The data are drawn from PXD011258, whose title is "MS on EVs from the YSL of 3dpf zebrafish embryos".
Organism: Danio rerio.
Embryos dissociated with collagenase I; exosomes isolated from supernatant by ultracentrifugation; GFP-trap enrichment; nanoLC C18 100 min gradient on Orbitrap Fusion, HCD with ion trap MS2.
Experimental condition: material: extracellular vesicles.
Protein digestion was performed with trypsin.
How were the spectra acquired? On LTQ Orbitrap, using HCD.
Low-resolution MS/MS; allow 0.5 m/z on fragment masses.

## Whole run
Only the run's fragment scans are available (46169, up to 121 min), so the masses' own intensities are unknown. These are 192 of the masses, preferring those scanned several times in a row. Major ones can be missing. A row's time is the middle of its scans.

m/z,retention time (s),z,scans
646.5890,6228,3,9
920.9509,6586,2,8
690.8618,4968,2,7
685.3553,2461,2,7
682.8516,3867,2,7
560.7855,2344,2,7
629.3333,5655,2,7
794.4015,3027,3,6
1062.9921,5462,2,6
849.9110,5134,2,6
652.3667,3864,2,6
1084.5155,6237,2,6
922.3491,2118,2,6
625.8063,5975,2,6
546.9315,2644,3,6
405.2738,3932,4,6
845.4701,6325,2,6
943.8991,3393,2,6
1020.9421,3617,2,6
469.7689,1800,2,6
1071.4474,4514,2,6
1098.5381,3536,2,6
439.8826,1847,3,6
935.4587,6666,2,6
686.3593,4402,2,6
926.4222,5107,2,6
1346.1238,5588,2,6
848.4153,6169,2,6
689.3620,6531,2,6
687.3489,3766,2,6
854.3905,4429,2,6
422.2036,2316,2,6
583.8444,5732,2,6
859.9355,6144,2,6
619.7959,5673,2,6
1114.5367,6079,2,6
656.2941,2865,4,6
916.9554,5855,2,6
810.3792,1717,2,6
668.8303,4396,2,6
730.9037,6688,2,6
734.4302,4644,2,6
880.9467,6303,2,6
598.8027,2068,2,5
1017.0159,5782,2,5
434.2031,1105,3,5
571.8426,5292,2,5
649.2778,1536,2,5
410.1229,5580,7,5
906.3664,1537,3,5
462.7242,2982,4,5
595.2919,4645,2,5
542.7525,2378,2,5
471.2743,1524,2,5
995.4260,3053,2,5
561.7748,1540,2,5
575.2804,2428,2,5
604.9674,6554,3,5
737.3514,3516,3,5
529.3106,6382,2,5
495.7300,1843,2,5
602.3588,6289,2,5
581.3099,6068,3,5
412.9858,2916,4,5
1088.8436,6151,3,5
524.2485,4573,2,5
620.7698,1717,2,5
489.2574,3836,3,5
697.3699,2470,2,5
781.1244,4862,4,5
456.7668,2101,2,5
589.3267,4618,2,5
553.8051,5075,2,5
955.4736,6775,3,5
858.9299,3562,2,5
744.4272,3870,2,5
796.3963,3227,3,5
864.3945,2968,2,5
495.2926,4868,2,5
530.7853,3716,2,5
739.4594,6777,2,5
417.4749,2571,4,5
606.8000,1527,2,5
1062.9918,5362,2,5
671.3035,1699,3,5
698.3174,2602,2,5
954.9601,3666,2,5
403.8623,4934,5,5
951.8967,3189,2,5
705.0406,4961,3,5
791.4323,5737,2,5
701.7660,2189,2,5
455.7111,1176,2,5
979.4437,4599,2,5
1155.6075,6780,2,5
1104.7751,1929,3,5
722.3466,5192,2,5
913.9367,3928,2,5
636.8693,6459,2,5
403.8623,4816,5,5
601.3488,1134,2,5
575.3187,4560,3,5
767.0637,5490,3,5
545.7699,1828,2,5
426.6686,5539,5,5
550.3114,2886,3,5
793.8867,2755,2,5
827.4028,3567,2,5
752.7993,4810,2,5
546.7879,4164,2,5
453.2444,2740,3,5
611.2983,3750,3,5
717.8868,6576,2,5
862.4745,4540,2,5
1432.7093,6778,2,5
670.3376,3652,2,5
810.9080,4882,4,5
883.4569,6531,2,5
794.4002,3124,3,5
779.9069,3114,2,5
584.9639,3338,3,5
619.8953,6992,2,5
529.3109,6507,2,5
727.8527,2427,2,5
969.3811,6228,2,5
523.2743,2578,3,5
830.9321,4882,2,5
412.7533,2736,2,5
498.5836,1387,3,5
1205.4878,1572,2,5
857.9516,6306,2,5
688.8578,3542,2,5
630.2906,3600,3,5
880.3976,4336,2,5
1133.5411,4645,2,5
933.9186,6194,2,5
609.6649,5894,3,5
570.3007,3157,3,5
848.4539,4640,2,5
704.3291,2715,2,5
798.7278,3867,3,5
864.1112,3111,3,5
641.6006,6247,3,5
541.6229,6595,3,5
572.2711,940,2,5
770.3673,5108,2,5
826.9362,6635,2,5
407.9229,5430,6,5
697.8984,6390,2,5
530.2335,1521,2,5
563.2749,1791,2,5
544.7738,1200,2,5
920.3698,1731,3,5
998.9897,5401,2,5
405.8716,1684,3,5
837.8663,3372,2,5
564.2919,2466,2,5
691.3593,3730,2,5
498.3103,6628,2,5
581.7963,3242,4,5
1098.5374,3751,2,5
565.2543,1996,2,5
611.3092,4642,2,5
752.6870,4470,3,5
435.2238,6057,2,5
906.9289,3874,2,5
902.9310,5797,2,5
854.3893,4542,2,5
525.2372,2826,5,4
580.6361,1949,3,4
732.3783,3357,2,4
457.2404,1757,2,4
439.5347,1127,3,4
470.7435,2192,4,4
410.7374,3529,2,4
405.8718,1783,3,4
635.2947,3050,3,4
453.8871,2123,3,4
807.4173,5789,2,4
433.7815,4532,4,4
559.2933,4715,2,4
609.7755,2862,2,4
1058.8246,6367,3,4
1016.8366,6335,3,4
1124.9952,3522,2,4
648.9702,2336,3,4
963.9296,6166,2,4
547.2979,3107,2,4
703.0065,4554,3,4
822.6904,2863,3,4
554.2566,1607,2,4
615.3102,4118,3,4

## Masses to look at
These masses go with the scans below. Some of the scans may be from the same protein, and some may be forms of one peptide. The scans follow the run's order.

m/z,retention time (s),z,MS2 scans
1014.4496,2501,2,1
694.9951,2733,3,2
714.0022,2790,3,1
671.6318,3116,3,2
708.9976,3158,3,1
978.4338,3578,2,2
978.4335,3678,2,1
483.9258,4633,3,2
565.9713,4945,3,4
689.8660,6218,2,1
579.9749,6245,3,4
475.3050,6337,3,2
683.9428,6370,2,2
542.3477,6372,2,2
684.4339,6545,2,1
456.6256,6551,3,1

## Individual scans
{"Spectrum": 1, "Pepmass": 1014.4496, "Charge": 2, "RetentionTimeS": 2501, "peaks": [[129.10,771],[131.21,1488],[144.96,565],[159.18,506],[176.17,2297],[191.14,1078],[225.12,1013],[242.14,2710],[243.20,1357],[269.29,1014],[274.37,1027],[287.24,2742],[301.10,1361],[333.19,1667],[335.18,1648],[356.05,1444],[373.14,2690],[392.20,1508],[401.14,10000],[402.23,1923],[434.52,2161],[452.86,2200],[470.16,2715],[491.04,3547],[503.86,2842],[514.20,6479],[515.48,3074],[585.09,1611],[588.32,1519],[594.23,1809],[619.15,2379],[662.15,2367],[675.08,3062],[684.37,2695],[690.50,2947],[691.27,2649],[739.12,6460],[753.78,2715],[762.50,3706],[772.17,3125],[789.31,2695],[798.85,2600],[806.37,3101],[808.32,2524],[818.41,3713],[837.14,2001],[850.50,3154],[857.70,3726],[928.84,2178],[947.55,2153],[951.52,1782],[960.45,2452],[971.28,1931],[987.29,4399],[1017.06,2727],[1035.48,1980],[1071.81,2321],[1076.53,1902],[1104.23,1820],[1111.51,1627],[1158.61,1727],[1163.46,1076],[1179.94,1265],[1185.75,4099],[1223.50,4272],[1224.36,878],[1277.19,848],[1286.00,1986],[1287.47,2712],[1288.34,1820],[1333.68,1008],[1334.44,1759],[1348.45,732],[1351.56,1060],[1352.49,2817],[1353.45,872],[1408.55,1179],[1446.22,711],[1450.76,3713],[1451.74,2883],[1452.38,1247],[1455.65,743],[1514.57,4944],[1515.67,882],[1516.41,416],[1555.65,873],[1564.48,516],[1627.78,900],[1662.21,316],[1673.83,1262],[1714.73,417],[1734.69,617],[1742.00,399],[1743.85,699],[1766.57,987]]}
Peptide call: [Carbamidomethyl]-TQNIYEM[Oxidation]QEAGAQGVC[Carbamidomethyl]R, probability 90%
From: Vitellogenin 1 (vtg1, Q1LWN2)
Matched peaks:
131.21  a1
159.18  b1
287.24  b2
335.18  y2
373.14  a3
401.14  b3
402.23  b3 iso1
491.04  y4
514.20  b4
619.15  y5
789.31  b6-NH3
806.37  b6
818.41  y8
947.55  y9
1351.56  y12
1514.57  y13
1515.67  y13 iso1
1627.78  y14

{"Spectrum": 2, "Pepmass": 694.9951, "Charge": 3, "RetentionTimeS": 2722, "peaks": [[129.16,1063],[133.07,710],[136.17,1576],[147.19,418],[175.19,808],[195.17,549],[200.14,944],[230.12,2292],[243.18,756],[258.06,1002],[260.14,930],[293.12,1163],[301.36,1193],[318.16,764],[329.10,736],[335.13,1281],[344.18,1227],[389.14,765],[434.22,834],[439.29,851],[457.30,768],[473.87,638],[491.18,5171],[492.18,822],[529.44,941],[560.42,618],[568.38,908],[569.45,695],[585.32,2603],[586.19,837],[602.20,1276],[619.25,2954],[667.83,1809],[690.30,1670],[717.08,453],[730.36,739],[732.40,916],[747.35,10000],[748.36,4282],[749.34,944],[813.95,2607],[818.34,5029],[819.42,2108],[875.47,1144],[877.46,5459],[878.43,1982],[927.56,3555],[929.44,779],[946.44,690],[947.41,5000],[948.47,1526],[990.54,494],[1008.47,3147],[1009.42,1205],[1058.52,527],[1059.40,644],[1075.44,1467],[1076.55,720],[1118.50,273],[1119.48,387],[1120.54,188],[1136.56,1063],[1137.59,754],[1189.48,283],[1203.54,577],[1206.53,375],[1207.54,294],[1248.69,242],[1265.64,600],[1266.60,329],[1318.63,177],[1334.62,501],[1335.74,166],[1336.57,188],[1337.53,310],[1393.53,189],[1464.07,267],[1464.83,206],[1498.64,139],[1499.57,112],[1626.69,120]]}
Compared with scan 1, this peptide measures about 55.08 Da heavier. Recurring here: scan 1's y2, y4, y5, y8 and y9.
Peptide call: KTQNIYEMQEAGAQGVC[Carbamidomethyl]R, probability 99%
From: Vitellogenin 1 (vtg1, Q1LWN2)
Matched peaks:
136.17  imm. Y
175.19  y1
230.12  b2
293.12  b5 2+
318.16  y2-NH3
335.13  y2
434.22  y3
439.29  b7 2+
491.18  y4
492.18  y4 iso1
529.44  y10-H2O 2+
568.38  b5-NH3
585.32  b5
586.19  b5 iso1
602.20  y5-NH3
619.25  y5
690.30  y6
747.35  y7
818.34  y8
819.42  y8 iso1
877.46  b7
878.43  b7 iso1
927.56  y16 2+
929.44  y9-H2O
947.41  y9
948.47  y9 iso1
990.54  b8-H2O
1008.47  b8
1009.42  b8 iso1
1058.52  y10-NH3
1075.44  y10
1076.55  y10 iso1
1118.50  b9-H2O
1119.48  b9-NH3
1120.54  b9-NH3 iso1
1136.56  b9
1137.59  b9 iso1
1189.48  y11-NH3
1206.53  y11
1207.54  y11 iso1
1265.64  b10
1266.60  b10 iso1
1318.63  b11-H2O
1336.57  b11
1393.53  b12
1498.64  y13
1499.57  y13 iso1

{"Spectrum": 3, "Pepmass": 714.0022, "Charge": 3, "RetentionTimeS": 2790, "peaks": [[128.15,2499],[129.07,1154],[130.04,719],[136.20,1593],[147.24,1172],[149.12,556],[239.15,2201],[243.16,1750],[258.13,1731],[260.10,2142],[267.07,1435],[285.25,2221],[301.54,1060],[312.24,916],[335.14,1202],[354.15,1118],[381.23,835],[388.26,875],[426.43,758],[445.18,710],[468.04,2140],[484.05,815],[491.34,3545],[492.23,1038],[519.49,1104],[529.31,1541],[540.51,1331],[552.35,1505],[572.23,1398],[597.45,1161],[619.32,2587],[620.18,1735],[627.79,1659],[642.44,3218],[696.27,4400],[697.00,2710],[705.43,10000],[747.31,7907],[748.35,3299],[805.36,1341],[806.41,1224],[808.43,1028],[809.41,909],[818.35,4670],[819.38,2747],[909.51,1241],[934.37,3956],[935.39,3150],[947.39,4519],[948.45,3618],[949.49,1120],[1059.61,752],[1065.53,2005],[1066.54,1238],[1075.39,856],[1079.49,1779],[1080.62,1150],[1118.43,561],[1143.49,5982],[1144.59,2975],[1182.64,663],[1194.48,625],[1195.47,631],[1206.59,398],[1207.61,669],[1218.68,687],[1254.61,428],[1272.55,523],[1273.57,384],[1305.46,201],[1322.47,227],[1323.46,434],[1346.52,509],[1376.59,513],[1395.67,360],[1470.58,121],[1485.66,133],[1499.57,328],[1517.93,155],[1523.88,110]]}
Peptide call: K[Carbamidomethyl]TQNIYEMQEAGAQGVC[Carbamidomethyl]R, probability 20%; alternatively [Carbamidomethyl]-KTQNIYEMQEAGAQGVC[Carbamidomethyl]R, probability 10%
From: Vitellogenin 1 (vtg1, Q1LWN2), if the peptide is right
Matched peaks for the leading candidate:
136.20  imm. Y
335.14  y2
468.04  b7 2+
491.34  y4
492.23  y4 iso1
529.31  b4
597.45  b9 2+
619.32  y5
642.44  b5
747.31  y7
748.35  y7 iso1
805.36  b6
818.35  y8
819.38  y8 iso1
934.37  b7
947.39  y9
1065.53  b8
1066.54  b8 iso1
1075.39  y10
1206.59  y11
1322.47  b10
1376.59  b11-NH3

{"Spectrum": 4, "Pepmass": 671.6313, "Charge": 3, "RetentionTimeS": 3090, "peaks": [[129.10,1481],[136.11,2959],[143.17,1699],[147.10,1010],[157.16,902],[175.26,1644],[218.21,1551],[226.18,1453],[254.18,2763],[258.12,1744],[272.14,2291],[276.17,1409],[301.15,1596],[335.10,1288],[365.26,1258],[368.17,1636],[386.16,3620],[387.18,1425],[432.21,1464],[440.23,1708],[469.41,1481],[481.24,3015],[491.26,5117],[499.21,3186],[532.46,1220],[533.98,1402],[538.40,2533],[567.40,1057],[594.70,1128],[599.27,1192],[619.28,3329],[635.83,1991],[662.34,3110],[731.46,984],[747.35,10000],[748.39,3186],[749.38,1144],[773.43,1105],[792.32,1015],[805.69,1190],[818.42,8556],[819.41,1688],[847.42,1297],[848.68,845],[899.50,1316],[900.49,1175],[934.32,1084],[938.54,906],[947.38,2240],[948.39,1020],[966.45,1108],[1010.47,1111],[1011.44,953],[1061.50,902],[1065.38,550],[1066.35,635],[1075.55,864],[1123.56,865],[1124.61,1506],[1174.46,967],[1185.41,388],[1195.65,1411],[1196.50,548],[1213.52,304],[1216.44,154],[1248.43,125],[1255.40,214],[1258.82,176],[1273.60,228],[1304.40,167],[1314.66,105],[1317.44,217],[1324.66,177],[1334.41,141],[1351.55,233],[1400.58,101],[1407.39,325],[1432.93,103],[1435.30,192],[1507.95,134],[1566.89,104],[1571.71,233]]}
Against scan 1, the neutral mass is about 15.01 Da lighter. Recurring here: scan 1's y2, y4, y5, y8, y9 and y12. Shifted by that mass: that scan's b2 to 272.14, b3 to 386.16, b4 to 499.21.
Peptide call: [Acetyl]-TQNIYEM[Oxidation]QEAGAQGVC[Carbamidomethyl]R, probability 85%
From: Vitellogenin 1 (vtg1, Q1LWN2)
Matched peaks:
136.11  imm. Y
157.16  y1-H2O
175.26  y1
254.18  b2-H2O
272.14  b2
335.10  y2
368.17  b3-H2O
386.16  b3
481.24  b4-H2O
491.26  y4
499.21  b4
533.98  b8 2+
538.40  y10 2+
619.28  y5
662.34  b5 or b11 2+
747.35  y7
748.39  y7 iso1
773.43  b6-H2O
818.42  y8
819.41  y8 iso1
938.54  b7
947.38  y9
948.39  y9 iso1
1066.35  b8
1075.55  y10
1351.55  y12

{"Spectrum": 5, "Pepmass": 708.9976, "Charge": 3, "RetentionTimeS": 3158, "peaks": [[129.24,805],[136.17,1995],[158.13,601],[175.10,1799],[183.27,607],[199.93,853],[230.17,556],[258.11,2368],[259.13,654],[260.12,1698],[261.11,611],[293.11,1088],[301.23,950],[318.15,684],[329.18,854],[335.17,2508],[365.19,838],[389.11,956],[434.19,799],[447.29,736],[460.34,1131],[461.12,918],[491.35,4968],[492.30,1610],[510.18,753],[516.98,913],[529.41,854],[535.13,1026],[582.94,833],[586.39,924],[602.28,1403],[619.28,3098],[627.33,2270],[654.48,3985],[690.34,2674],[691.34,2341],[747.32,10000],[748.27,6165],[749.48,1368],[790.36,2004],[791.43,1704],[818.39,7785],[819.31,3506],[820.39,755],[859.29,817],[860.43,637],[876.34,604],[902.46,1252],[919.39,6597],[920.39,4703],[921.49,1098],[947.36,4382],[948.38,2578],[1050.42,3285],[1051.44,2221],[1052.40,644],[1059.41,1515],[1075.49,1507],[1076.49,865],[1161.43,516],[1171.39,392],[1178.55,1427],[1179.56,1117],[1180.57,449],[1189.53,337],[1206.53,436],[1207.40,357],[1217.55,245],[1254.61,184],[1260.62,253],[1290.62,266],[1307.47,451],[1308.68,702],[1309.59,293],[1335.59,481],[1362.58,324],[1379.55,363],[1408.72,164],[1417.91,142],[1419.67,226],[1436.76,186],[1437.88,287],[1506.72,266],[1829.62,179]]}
Peptide call: unknown

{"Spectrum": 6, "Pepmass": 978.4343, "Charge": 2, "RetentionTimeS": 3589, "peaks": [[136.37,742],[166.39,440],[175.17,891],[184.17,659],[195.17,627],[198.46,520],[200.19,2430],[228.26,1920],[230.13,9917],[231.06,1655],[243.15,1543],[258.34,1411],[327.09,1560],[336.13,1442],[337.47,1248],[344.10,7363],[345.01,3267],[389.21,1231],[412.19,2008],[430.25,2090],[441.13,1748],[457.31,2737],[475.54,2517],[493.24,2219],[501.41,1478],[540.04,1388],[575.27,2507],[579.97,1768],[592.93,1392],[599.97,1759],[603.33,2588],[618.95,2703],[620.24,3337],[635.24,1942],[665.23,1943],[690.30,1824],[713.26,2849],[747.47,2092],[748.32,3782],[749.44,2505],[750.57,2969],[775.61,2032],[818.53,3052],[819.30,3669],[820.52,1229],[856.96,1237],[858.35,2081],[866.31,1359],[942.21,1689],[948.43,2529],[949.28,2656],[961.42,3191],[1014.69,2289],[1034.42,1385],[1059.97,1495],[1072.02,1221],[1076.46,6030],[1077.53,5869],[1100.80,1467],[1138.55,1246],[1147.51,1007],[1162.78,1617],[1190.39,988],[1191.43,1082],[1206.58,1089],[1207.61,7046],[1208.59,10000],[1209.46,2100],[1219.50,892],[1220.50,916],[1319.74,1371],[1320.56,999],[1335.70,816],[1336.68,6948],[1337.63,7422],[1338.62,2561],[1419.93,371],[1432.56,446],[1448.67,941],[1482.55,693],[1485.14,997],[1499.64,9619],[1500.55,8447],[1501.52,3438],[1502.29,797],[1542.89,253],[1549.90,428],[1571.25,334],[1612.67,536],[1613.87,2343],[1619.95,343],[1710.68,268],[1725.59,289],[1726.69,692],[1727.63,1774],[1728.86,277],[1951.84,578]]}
Peptide call: TQNIYEMQ[Deamidated]EAGAQGVC[Carbamidomethyl]R, probability 40%; alternatively TQNIYEMQEAGAQ[Deamidated]GVC[Carbamidomethyl]R, probability 15%
From: Vitellogenin 1 (vtg1, Q1LWN2), if the peptide is right
Matched peaks for the leading candidate:
175.17  y1
230.13  b2
327.09  b3-NH3
344.10  b3
457.31  b4
603.33  b5-NH3
620.24  b5
690.30  y6
747.47  y7
750.57  y13 2+
818.53  y8
1076.46  y10
1138.55  b9
1191.43  b10-H2O
1207.61  y11
1336.68  y12
1337.63  b12
1338.62  b12 iso1
1448.67  b13-NH3
1482.55  y13-NH3
1499.64  y13
1500.55  y13 iso1
1612.67  y14
1726.69  y15

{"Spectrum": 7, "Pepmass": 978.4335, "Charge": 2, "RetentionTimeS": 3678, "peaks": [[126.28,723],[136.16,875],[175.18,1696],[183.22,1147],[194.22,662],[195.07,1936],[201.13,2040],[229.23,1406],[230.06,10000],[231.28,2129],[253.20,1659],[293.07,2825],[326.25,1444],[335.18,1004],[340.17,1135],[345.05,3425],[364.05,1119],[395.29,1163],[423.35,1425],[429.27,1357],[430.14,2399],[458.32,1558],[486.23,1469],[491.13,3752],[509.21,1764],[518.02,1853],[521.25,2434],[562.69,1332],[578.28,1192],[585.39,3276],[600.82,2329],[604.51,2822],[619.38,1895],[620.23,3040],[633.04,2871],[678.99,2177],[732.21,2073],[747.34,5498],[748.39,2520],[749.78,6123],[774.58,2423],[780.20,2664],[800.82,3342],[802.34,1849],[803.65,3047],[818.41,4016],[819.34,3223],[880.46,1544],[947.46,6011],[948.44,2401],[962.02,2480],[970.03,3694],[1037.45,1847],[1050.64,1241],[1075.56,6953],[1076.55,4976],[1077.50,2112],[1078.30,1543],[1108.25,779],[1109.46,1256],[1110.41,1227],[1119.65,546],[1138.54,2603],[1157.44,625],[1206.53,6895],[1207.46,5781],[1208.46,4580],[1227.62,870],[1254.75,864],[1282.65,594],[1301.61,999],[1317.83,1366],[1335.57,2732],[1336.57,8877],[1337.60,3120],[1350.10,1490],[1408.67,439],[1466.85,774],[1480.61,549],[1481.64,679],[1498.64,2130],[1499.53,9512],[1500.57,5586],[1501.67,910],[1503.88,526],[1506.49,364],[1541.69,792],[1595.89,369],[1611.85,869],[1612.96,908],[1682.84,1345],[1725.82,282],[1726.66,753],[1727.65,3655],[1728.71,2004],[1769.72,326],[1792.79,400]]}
Against scan 1, the neutral mass is about 72.03 Da lighter. Shared peaks include that scan's y2, y4, y5, y8 and y9.
Peptide call: TQN[Deamidated]IYEMQEAGAQGVC[Carbamidomethyl]R, probability 75%; alternatively TQ[Deamidated]NIYEMQEAGAQGVC[Carbamidomethyl]R, probability 10%; alternatively TQNIYEMQ[Deamidated]EAGAQGVC[Carbamidomethyl]R, probability 10%
From: Vitellogenin 1 (vtg1, Q1LWN2)
Matched peaks for the leading candidate:
136.16  imm. Y
175.18  y1
230.06  b2
335.18  y2
345.05  b3
430.14  a4
458.32  b4
491.13  y4
619.38  y5
732.21  b6-H2O
747.34  y7
748.39  y7 iso1
749.78  y13 2+
818.41  y8
947.46  y9
948.44  y9 iso1
1075.56  y10
1076.55  y10 iso1
1138.54  b9
1206.53  y11
1207.46  y11 iso1
1335.57  y12
1480.61  y13-H2O
1481.64  y13-NH3
1498.64  y13
1611.85  y14
1612.96  y14 iso1
1726.66  y15

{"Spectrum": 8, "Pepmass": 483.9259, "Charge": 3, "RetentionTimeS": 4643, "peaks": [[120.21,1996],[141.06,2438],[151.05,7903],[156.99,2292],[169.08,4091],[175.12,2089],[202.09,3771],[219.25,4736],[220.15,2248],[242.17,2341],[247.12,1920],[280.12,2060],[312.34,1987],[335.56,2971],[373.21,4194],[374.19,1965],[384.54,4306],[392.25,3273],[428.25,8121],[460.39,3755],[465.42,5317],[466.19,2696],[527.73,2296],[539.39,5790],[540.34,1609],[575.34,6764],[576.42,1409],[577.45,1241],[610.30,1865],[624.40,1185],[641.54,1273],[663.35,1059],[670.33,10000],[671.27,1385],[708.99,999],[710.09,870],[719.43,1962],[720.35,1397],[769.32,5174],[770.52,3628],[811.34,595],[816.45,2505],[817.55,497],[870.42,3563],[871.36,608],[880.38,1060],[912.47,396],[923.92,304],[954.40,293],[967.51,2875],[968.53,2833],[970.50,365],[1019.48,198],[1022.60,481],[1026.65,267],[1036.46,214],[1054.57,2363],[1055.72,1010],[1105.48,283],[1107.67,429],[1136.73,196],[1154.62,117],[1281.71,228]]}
Peptide call: APAGVSPTVMNLHR, probability 99%
From: Vitellogenin 1 (vtg1, Q1LWN2)
Matched peaks:
141.06  a2
151.05  b2-H2O
169.08  b2
175.12  y1
242.17  b6 2+
280.12  b4-NH3
312.34  y2
428.25  y12 3+
460.39  y13 3+
527.73  y9 2+
539.39  y4
540.34  y4 iso1
641.54  y12 2+
663.35  b8-H2O
670.33  y5
671.27  y5 iso1
769.32  y6
870.42  y7
871.36  y7 iso1
967.51  y8
1036.46  y9-H2O
1054.57  y9
1055.72  y9 iso1
1281.71  y12

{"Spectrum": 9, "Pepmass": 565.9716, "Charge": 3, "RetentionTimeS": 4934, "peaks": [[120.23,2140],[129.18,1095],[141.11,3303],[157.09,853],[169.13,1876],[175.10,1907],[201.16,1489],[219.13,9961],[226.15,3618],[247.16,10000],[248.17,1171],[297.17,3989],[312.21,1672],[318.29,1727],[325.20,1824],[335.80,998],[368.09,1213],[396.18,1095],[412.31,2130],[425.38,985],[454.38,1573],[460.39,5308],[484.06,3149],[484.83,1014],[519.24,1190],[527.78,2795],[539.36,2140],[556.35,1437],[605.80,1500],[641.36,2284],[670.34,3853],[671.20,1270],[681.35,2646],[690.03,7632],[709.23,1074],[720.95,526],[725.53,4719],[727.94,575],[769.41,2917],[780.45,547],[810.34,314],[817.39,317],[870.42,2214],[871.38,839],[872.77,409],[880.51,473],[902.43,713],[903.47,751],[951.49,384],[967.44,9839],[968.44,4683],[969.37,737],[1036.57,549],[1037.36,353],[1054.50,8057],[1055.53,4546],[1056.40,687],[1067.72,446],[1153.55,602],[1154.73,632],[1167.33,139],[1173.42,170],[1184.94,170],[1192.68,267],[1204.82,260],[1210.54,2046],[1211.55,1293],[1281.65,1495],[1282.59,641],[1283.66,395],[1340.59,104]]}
Relative to scan 8, the neutral mass is about 246.14 Da heavier. Shared peaks include scan 8's y6, y7, y8, y9, y9 2+, y12, y12 2+ and y13 3+.
Peptide call: VFAPAGVSPTVMNLHR, probability 99%
From: Vitellogenin 1 (vtg1, Q1LWN2)
Matched peaks:
120.23  imm. F
157.09  y1-H2O
175.10  y1
219.13  a2
247.16  b2
312.21  y2
318.29  b3
335.80  y5 2+
425.38  y3
460.39  y13 3+
484.06  y14 3+ or y8 2+
519.24  y9-NH3 2+ or y9-H2O 2+
527.78  y9 2+
539.36  y4
605.80  y11 2+
641.36  y12 2+
670.34  y5
671.20  y5 iso1
681.35  y13-NH3 2+ or y13-H2O 2+
690.03  y13 2+
725.53  y14 2+
769.41  y6
870.42  y7
871.38  y7 iso1
967.44  y8
968.44  y8 iso1
1036.57  y9-H2O
1054.50  y9
1055.53  y9 iso1
1153.55  y10
1192.68  y11-H2O
1210.54  y11
1211.55  y11 iso1
1281.65  y12
1282.59  y12 iso1

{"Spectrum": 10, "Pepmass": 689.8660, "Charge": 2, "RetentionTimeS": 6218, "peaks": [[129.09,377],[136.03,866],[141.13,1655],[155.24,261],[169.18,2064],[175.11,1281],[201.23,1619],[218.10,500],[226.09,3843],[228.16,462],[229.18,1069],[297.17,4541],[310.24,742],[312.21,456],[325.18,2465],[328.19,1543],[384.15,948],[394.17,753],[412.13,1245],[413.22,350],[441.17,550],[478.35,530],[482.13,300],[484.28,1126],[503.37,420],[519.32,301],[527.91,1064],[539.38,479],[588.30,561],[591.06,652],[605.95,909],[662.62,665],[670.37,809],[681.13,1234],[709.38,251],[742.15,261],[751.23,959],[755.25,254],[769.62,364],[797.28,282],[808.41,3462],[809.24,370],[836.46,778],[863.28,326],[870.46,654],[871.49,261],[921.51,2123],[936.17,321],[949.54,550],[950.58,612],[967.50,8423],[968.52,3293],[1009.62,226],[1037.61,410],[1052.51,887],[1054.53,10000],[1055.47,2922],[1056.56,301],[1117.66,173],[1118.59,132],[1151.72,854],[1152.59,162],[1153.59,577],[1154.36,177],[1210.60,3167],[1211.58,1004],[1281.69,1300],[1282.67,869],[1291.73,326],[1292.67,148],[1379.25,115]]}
Relative to scan 8, this peptide measures about 71.04 Da lighter. The peaks in common include scan 8's y2, y4, y5, y7, y8, y9, y9 2+ and y12. Shifted by that mass, divided by the ion's charge: that scan's y12 2+ to 605.95 (y11 2+ here).
Peptide call: PAGVSPTVMNLHR, probability 99%
From: Vitellogenin 1 (vtg1, Q1LWN2)
Matched peaks:
141.13  a2
169.18  b2
175.11  y1
226.09  b3
297.17  a4
312.21  y2
325.18  b4
384.15  a5
394.17  b5-H2O
412.13  b5
413.22  b5 iso1
484.28  y8 2+
527.91  y9 2+
539.38  y4
605.95  y11 2+
670.37  y5
681.13  p-H2O 2+
709.38  b8
870.46  y7
871.49  y7 iso1
949.54  y8-H2O
950.58  y8-NH3
967.50  y8
968.52  y8 iso1
1037.61  y9-NH3
1054.53  y9
1055.47  y9 iso1
1153.59  y10
1210.60  y11
1211.58  y11 iso1
1281.69  y12
1282.67  y12 iso1

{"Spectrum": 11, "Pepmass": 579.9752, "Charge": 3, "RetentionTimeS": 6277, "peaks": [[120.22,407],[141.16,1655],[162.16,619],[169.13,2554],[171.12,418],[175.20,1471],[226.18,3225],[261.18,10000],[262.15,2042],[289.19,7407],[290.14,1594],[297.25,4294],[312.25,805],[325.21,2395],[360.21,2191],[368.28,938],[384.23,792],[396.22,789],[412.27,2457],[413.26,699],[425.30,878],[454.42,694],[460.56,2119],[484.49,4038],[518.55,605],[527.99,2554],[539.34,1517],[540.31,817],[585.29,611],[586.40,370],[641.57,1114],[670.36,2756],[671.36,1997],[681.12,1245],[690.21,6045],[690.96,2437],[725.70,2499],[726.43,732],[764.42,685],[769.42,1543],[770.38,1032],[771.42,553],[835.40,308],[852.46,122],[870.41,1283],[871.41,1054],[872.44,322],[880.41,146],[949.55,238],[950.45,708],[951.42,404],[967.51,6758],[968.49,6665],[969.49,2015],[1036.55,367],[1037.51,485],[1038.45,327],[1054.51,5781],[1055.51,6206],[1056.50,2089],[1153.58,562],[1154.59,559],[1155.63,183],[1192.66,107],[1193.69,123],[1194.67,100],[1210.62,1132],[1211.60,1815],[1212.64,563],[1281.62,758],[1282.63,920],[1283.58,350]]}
Against scan 9, the neutral mass is about 42.01 Da heavier. Shared peaks include that scan's y9 2+, y10, y11, y12, y12 2+, y13 2+, y13 3+ and y14 2+. Moved by the same mass: that scan's b2 to 289.19, b3 to 360.21.
Peptide call: [Acetyl]-VFAPAGVSPTVMNLHR, probability 85%
From: Vitellogenin 1 (vtg1, Q1LWN2)
Matched peaks:
120.22  imm. F
175.20  y1
261.18  a2
289.19  b2
312.25  y2
360.21  b3
425.30  y3
460.56  y13 3+
484.49  y8 2+
527.99  y9 2+
539.34  y4
585.29  b6
641.57  y12 2+
670.36  y5
690.21  y13 2+
725.70  y14 2+
769.42  y6
771.42  b8
870.41  y7
949.55  y8-H2O
950.45  y8-NH3
951.42  y8-NH3 iso1
967.51  y8
1036.55  y9-H2O
1037.51  y9-NH3
1038.45  y9-NH3 iso1
1054.51  y9
1153.58  y10
1210.62  y11
1281.62  y12

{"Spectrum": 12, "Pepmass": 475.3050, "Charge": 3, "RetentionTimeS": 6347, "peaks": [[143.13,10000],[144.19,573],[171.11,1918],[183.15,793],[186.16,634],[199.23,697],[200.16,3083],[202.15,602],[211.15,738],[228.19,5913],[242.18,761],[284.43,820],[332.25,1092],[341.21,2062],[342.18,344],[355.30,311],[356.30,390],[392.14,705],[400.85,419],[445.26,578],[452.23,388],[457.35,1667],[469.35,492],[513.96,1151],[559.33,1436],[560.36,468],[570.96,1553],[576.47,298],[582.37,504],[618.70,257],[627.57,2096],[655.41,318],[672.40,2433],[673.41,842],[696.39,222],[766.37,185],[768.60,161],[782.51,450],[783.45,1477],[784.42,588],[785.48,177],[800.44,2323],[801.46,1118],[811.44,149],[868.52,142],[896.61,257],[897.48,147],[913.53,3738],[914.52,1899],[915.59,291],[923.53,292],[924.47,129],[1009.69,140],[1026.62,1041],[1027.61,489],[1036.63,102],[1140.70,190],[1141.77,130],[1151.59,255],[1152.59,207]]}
Peptide call: GILNILQLNLK[Carbamidomethyl]K, probability 65%; alternatively GILNILQLNLKK[Carbamidomethyl], probability 10%
From: Vitellogenin 1 (vtg1, Q1LWN2), if the peptide is right
Matched peaks for the leading candidate:
143.13  a2
171.11  b2
332.25  y2
400.85  y6 2+
445.26  y3
457.35  y7 2+
469.35  p-H2O 3+
513.96  y8 2+
559.33  y4
560.36  y4 iso1
570.96  y9 2+
627.57  y10 2+
655.41  y5-NH3
672.40  y5
673.41  y5 iso1
783.45  y6-NH3
784.42  y6-NH3 iso1
800.44  y6
801.46  y6 iso1
896.61  y7-NH3
897.48  y7-NH3 iso1
913.53  y7
914.52  y7 iso1
1026.62  y8
1027.61  y8 iso1
1140.70  y9
1141.77  y9 iso1

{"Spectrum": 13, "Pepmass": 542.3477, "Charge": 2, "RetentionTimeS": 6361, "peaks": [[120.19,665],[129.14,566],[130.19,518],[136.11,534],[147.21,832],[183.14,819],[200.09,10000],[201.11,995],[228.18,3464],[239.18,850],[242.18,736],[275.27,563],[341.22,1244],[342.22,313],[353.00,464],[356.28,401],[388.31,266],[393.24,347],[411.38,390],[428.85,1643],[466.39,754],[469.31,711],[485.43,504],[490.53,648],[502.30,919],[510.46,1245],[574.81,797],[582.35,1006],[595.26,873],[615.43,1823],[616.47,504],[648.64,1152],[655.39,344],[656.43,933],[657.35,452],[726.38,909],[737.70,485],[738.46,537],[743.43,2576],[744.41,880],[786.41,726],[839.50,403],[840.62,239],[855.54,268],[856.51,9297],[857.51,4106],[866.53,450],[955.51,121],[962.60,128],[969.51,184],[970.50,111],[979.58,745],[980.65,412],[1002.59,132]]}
Peptide call: NILQLNLKK, probability 99%
From: Vitellogenin 1 (vtg1, Q1LWN2)
Matched peaks:
129.14  y1-H2O
147.21  y1
200.09  a2
228.18  b2
275.27  y2
341.22  b3
388.31  y3
428.85  y7 2+
469.31  b4
502.30  y4
582.35  b5
615.43  y5
616.47  y5 iso1
726.38  y6-NH3
743.43  y6
744.41  y6 iso1
839.50  y7-NH3
840.62  y7-NH3 iso1
856.51  y7
857.51  y7 iso1

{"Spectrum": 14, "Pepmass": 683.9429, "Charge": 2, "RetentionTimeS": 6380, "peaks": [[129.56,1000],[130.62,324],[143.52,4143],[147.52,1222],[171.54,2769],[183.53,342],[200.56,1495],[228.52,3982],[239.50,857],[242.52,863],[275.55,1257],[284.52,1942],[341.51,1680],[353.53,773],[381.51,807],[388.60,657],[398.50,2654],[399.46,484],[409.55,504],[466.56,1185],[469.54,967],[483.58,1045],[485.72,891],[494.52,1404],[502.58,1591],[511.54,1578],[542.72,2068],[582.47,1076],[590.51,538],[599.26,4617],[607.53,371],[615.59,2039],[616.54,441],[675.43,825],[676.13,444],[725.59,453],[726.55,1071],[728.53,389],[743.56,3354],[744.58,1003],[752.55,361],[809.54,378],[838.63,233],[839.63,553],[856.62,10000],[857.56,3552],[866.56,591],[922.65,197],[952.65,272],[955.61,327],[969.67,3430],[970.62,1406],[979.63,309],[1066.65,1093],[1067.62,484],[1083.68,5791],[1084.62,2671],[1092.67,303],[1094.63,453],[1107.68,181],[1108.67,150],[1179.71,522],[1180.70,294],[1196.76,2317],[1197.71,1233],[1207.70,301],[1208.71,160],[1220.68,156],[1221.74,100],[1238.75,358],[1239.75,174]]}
Compared with scan 13, the neutral mass is about 283.19 Da heavier. Shared peaks include scan 13's y1, y2, y3, y4, y5, y6 and y7. Shifted by that mass: that scan's b2 to 511.54 (b5 here), b4 to 752.55 (b7 here).
Peptide call: GILNILQLNLKK, probability 99%
From: Vitellogenin 1 (vtg1, Q1LWN2)
Matched peaks:
143.52  a2
147.52  y1
171.54  b2
275.55  y2
284.52  b3
381.51  b4-NH3
388.60  y3
398.50  b4
399.46  b4 iso1
483.58  a5
485.72  y8 2+
494.52  b5-NH3
502.58  y4
511.54  b5
542.72  y9 2+
599.26  y10 2+
607.53  b6-NH3
615.59  y5
616.54  y5 iso1
675.43  p-H2O 2+
725.59  y6-H2O
743.56  y6
744.58  y6 iso1
752.55  b7
839.63  y7-NH3
856.62  y7
857.56  y7 iso1
969.67  y8
970.62  y8 iso1
979.63  b9
1083.68  y9
1084.62  y9 iso1
1196.76  y10
1197.71  y10 iso1

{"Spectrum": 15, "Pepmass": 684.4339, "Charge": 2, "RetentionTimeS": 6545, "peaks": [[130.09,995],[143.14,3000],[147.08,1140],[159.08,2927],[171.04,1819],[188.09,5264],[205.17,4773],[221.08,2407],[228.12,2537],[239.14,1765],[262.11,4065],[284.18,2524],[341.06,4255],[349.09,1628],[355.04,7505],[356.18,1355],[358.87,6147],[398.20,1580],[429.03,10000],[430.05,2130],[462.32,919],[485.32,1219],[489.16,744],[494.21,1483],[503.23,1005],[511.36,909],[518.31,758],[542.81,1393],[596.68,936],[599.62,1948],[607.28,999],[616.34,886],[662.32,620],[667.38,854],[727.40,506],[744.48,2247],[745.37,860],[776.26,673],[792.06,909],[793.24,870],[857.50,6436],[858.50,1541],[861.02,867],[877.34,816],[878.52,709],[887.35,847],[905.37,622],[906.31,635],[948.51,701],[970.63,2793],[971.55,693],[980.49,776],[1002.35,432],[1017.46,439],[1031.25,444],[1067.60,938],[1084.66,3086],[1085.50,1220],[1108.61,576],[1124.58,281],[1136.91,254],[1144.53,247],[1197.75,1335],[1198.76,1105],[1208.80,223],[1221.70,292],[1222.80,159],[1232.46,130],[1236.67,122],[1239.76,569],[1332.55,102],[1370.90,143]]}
Compared with scan 14, this peptide measures about 0.98 Da heavier. Shared peaks include scan 14's b3, b4, b5, y1, y9 2+ and y10 2+.
Peptide call: GILNILQLN[Deamidated]LKK, probability 98%
From: Vitellogenin 1 (vtg1, Q1LWN2)
Matched peaks:
130.09  y1-NH3
143.14  a2
147.08  y1
171.04  b2
284.18  b3
398.20  b4
429.03  y7 2+
485.32  y4-H2O
494.21  b5-NH3
503.23  y4
511.36  b5
542.81  y9 2+
599.62  y10 2+
607.28  b6-NH3
616.34  y5
727.40  y6-NH3
744.48  y6
745.37  y6 iso1
857.50  y7
858.50  y7 iso1
970.63  y8
971.55  y8 iso1
980.49  b9
1067.60  y9-NH3
1084.66  y9
1085.50  y9 iso1
1197.75  y10
1198.76  y10 iso1
1221.70  b11
1222.80  b11 iso1

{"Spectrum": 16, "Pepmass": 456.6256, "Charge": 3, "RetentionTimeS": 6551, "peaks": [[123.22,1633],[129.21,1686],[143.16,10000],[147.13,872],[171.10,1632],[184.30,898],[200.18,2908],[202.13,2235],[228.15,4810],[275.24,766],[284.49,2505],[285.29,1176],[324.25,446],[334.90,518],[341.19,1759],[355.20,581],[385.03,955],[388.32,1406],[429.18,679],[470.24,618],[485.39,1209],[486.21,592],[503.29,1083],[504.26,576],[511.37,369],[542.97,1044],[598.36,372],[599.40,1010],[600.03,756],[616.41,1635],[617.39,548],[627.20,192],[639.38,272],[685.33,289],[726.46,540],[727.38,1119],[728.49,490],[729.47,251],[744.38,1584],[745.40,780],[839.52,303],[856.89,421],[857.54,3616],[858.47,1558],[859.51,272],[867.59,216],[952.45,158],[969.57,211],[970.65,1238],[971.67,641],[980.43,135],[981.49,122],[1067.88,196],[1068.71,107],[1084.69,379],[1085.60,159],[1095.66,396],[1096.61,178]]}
Same neutral mass as scan 15, at another charge and at about the same time. Shared peaks include that scan's y4, y5, y6, y7, y7 2+, y8, y9 and y9 2+.
Peptide call: GILNILQLN[Deamidated]LKK, probability 99%
From: Vitellogenin 1 (vtg1, Q1LWN2)
Matched peaks:
143.16  a2
147.13  y1
171.10  b2
275.24  y2
324.25  y8 3+
388.32  y3
429.18  y7 2+
485.39  y4-H2O
503.29  y4
511.37  b5
542.97  y9 2+
598.36  y5-H2O
599.40  y10 2+ or y5-NH3
616.41  y5
617.39  y5 iso1
744.38  y6
745.40  y6 iso1
857.54  y7
858.47  y7 iso1
970.65  y8
971.67  y8 iso1
1084.69  y9
1085.60  y9 iso1

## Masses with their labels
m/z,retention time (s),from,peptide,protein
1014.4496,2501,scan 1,[Carbamidomethyl]-TQNIYEM[Oxidation]QEAGAQGVC[Carbamidomethyl]R,vtg1
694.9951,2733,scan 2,KTQNIYEMQEAGAQGVC[Carbamidomethyl]R,vtg1
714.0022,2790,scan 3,K[Carbamidomethyl]TQNIYEMQEAGAQGVC[Carbamidomethyl]R (only a guess),"vtg1, if the peptide is right"
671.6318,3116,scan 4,[Acetyl]-TQNIYEM[Oxidation]QEAGAQGVC[Carbamidomethyl]R,vtg1
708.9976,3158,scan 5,unknown,-
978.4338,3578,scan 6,TQNIYEMQ[Deamidated]EAGAQGVC[Carbamidomethyl]R (only a guess),"vtg1, if the peptide is right"
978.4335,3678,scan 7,TQN[Deamidated]IYEMQEAGAQGVC[Carbamidomethyl]R (site uncertain),vtg1
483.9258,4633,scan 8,APAGVSPTVMNLHR,vtg1
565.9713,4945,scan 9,VFAPAGVSPTVMNLHR,vtg1
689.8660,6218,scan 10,PAGVSPTVMNLHR,vtg1
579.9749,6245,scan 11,[Acetyl]-VFAPAGVSPTVMNLHR,vtg1
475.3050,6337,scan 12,GILNILQLNLK[Carbamidomethyl]K (uncertain),"vtg1, if the peptide is right"
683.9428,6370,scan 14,GILNILQLNLKK,vtg1
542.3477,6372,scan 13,NILQLNLKK,vtg1
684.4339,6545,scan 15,GILNILQLN[Deamidated]LKK,vtg1
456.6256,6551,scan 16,GILNILQLN[Deamidated]LKK,vtg1

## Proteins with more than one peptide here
- Scans 1, 2, 4, 7, 8, 9, 10, 11, 13, 14, 15 and 16: 7 peptides of Vitellogenin 1 (vtg1, Q1LWN2). These scans cover residues 119-163 of its 1362 residues. Scans 3, 6 and 12 may belong here too.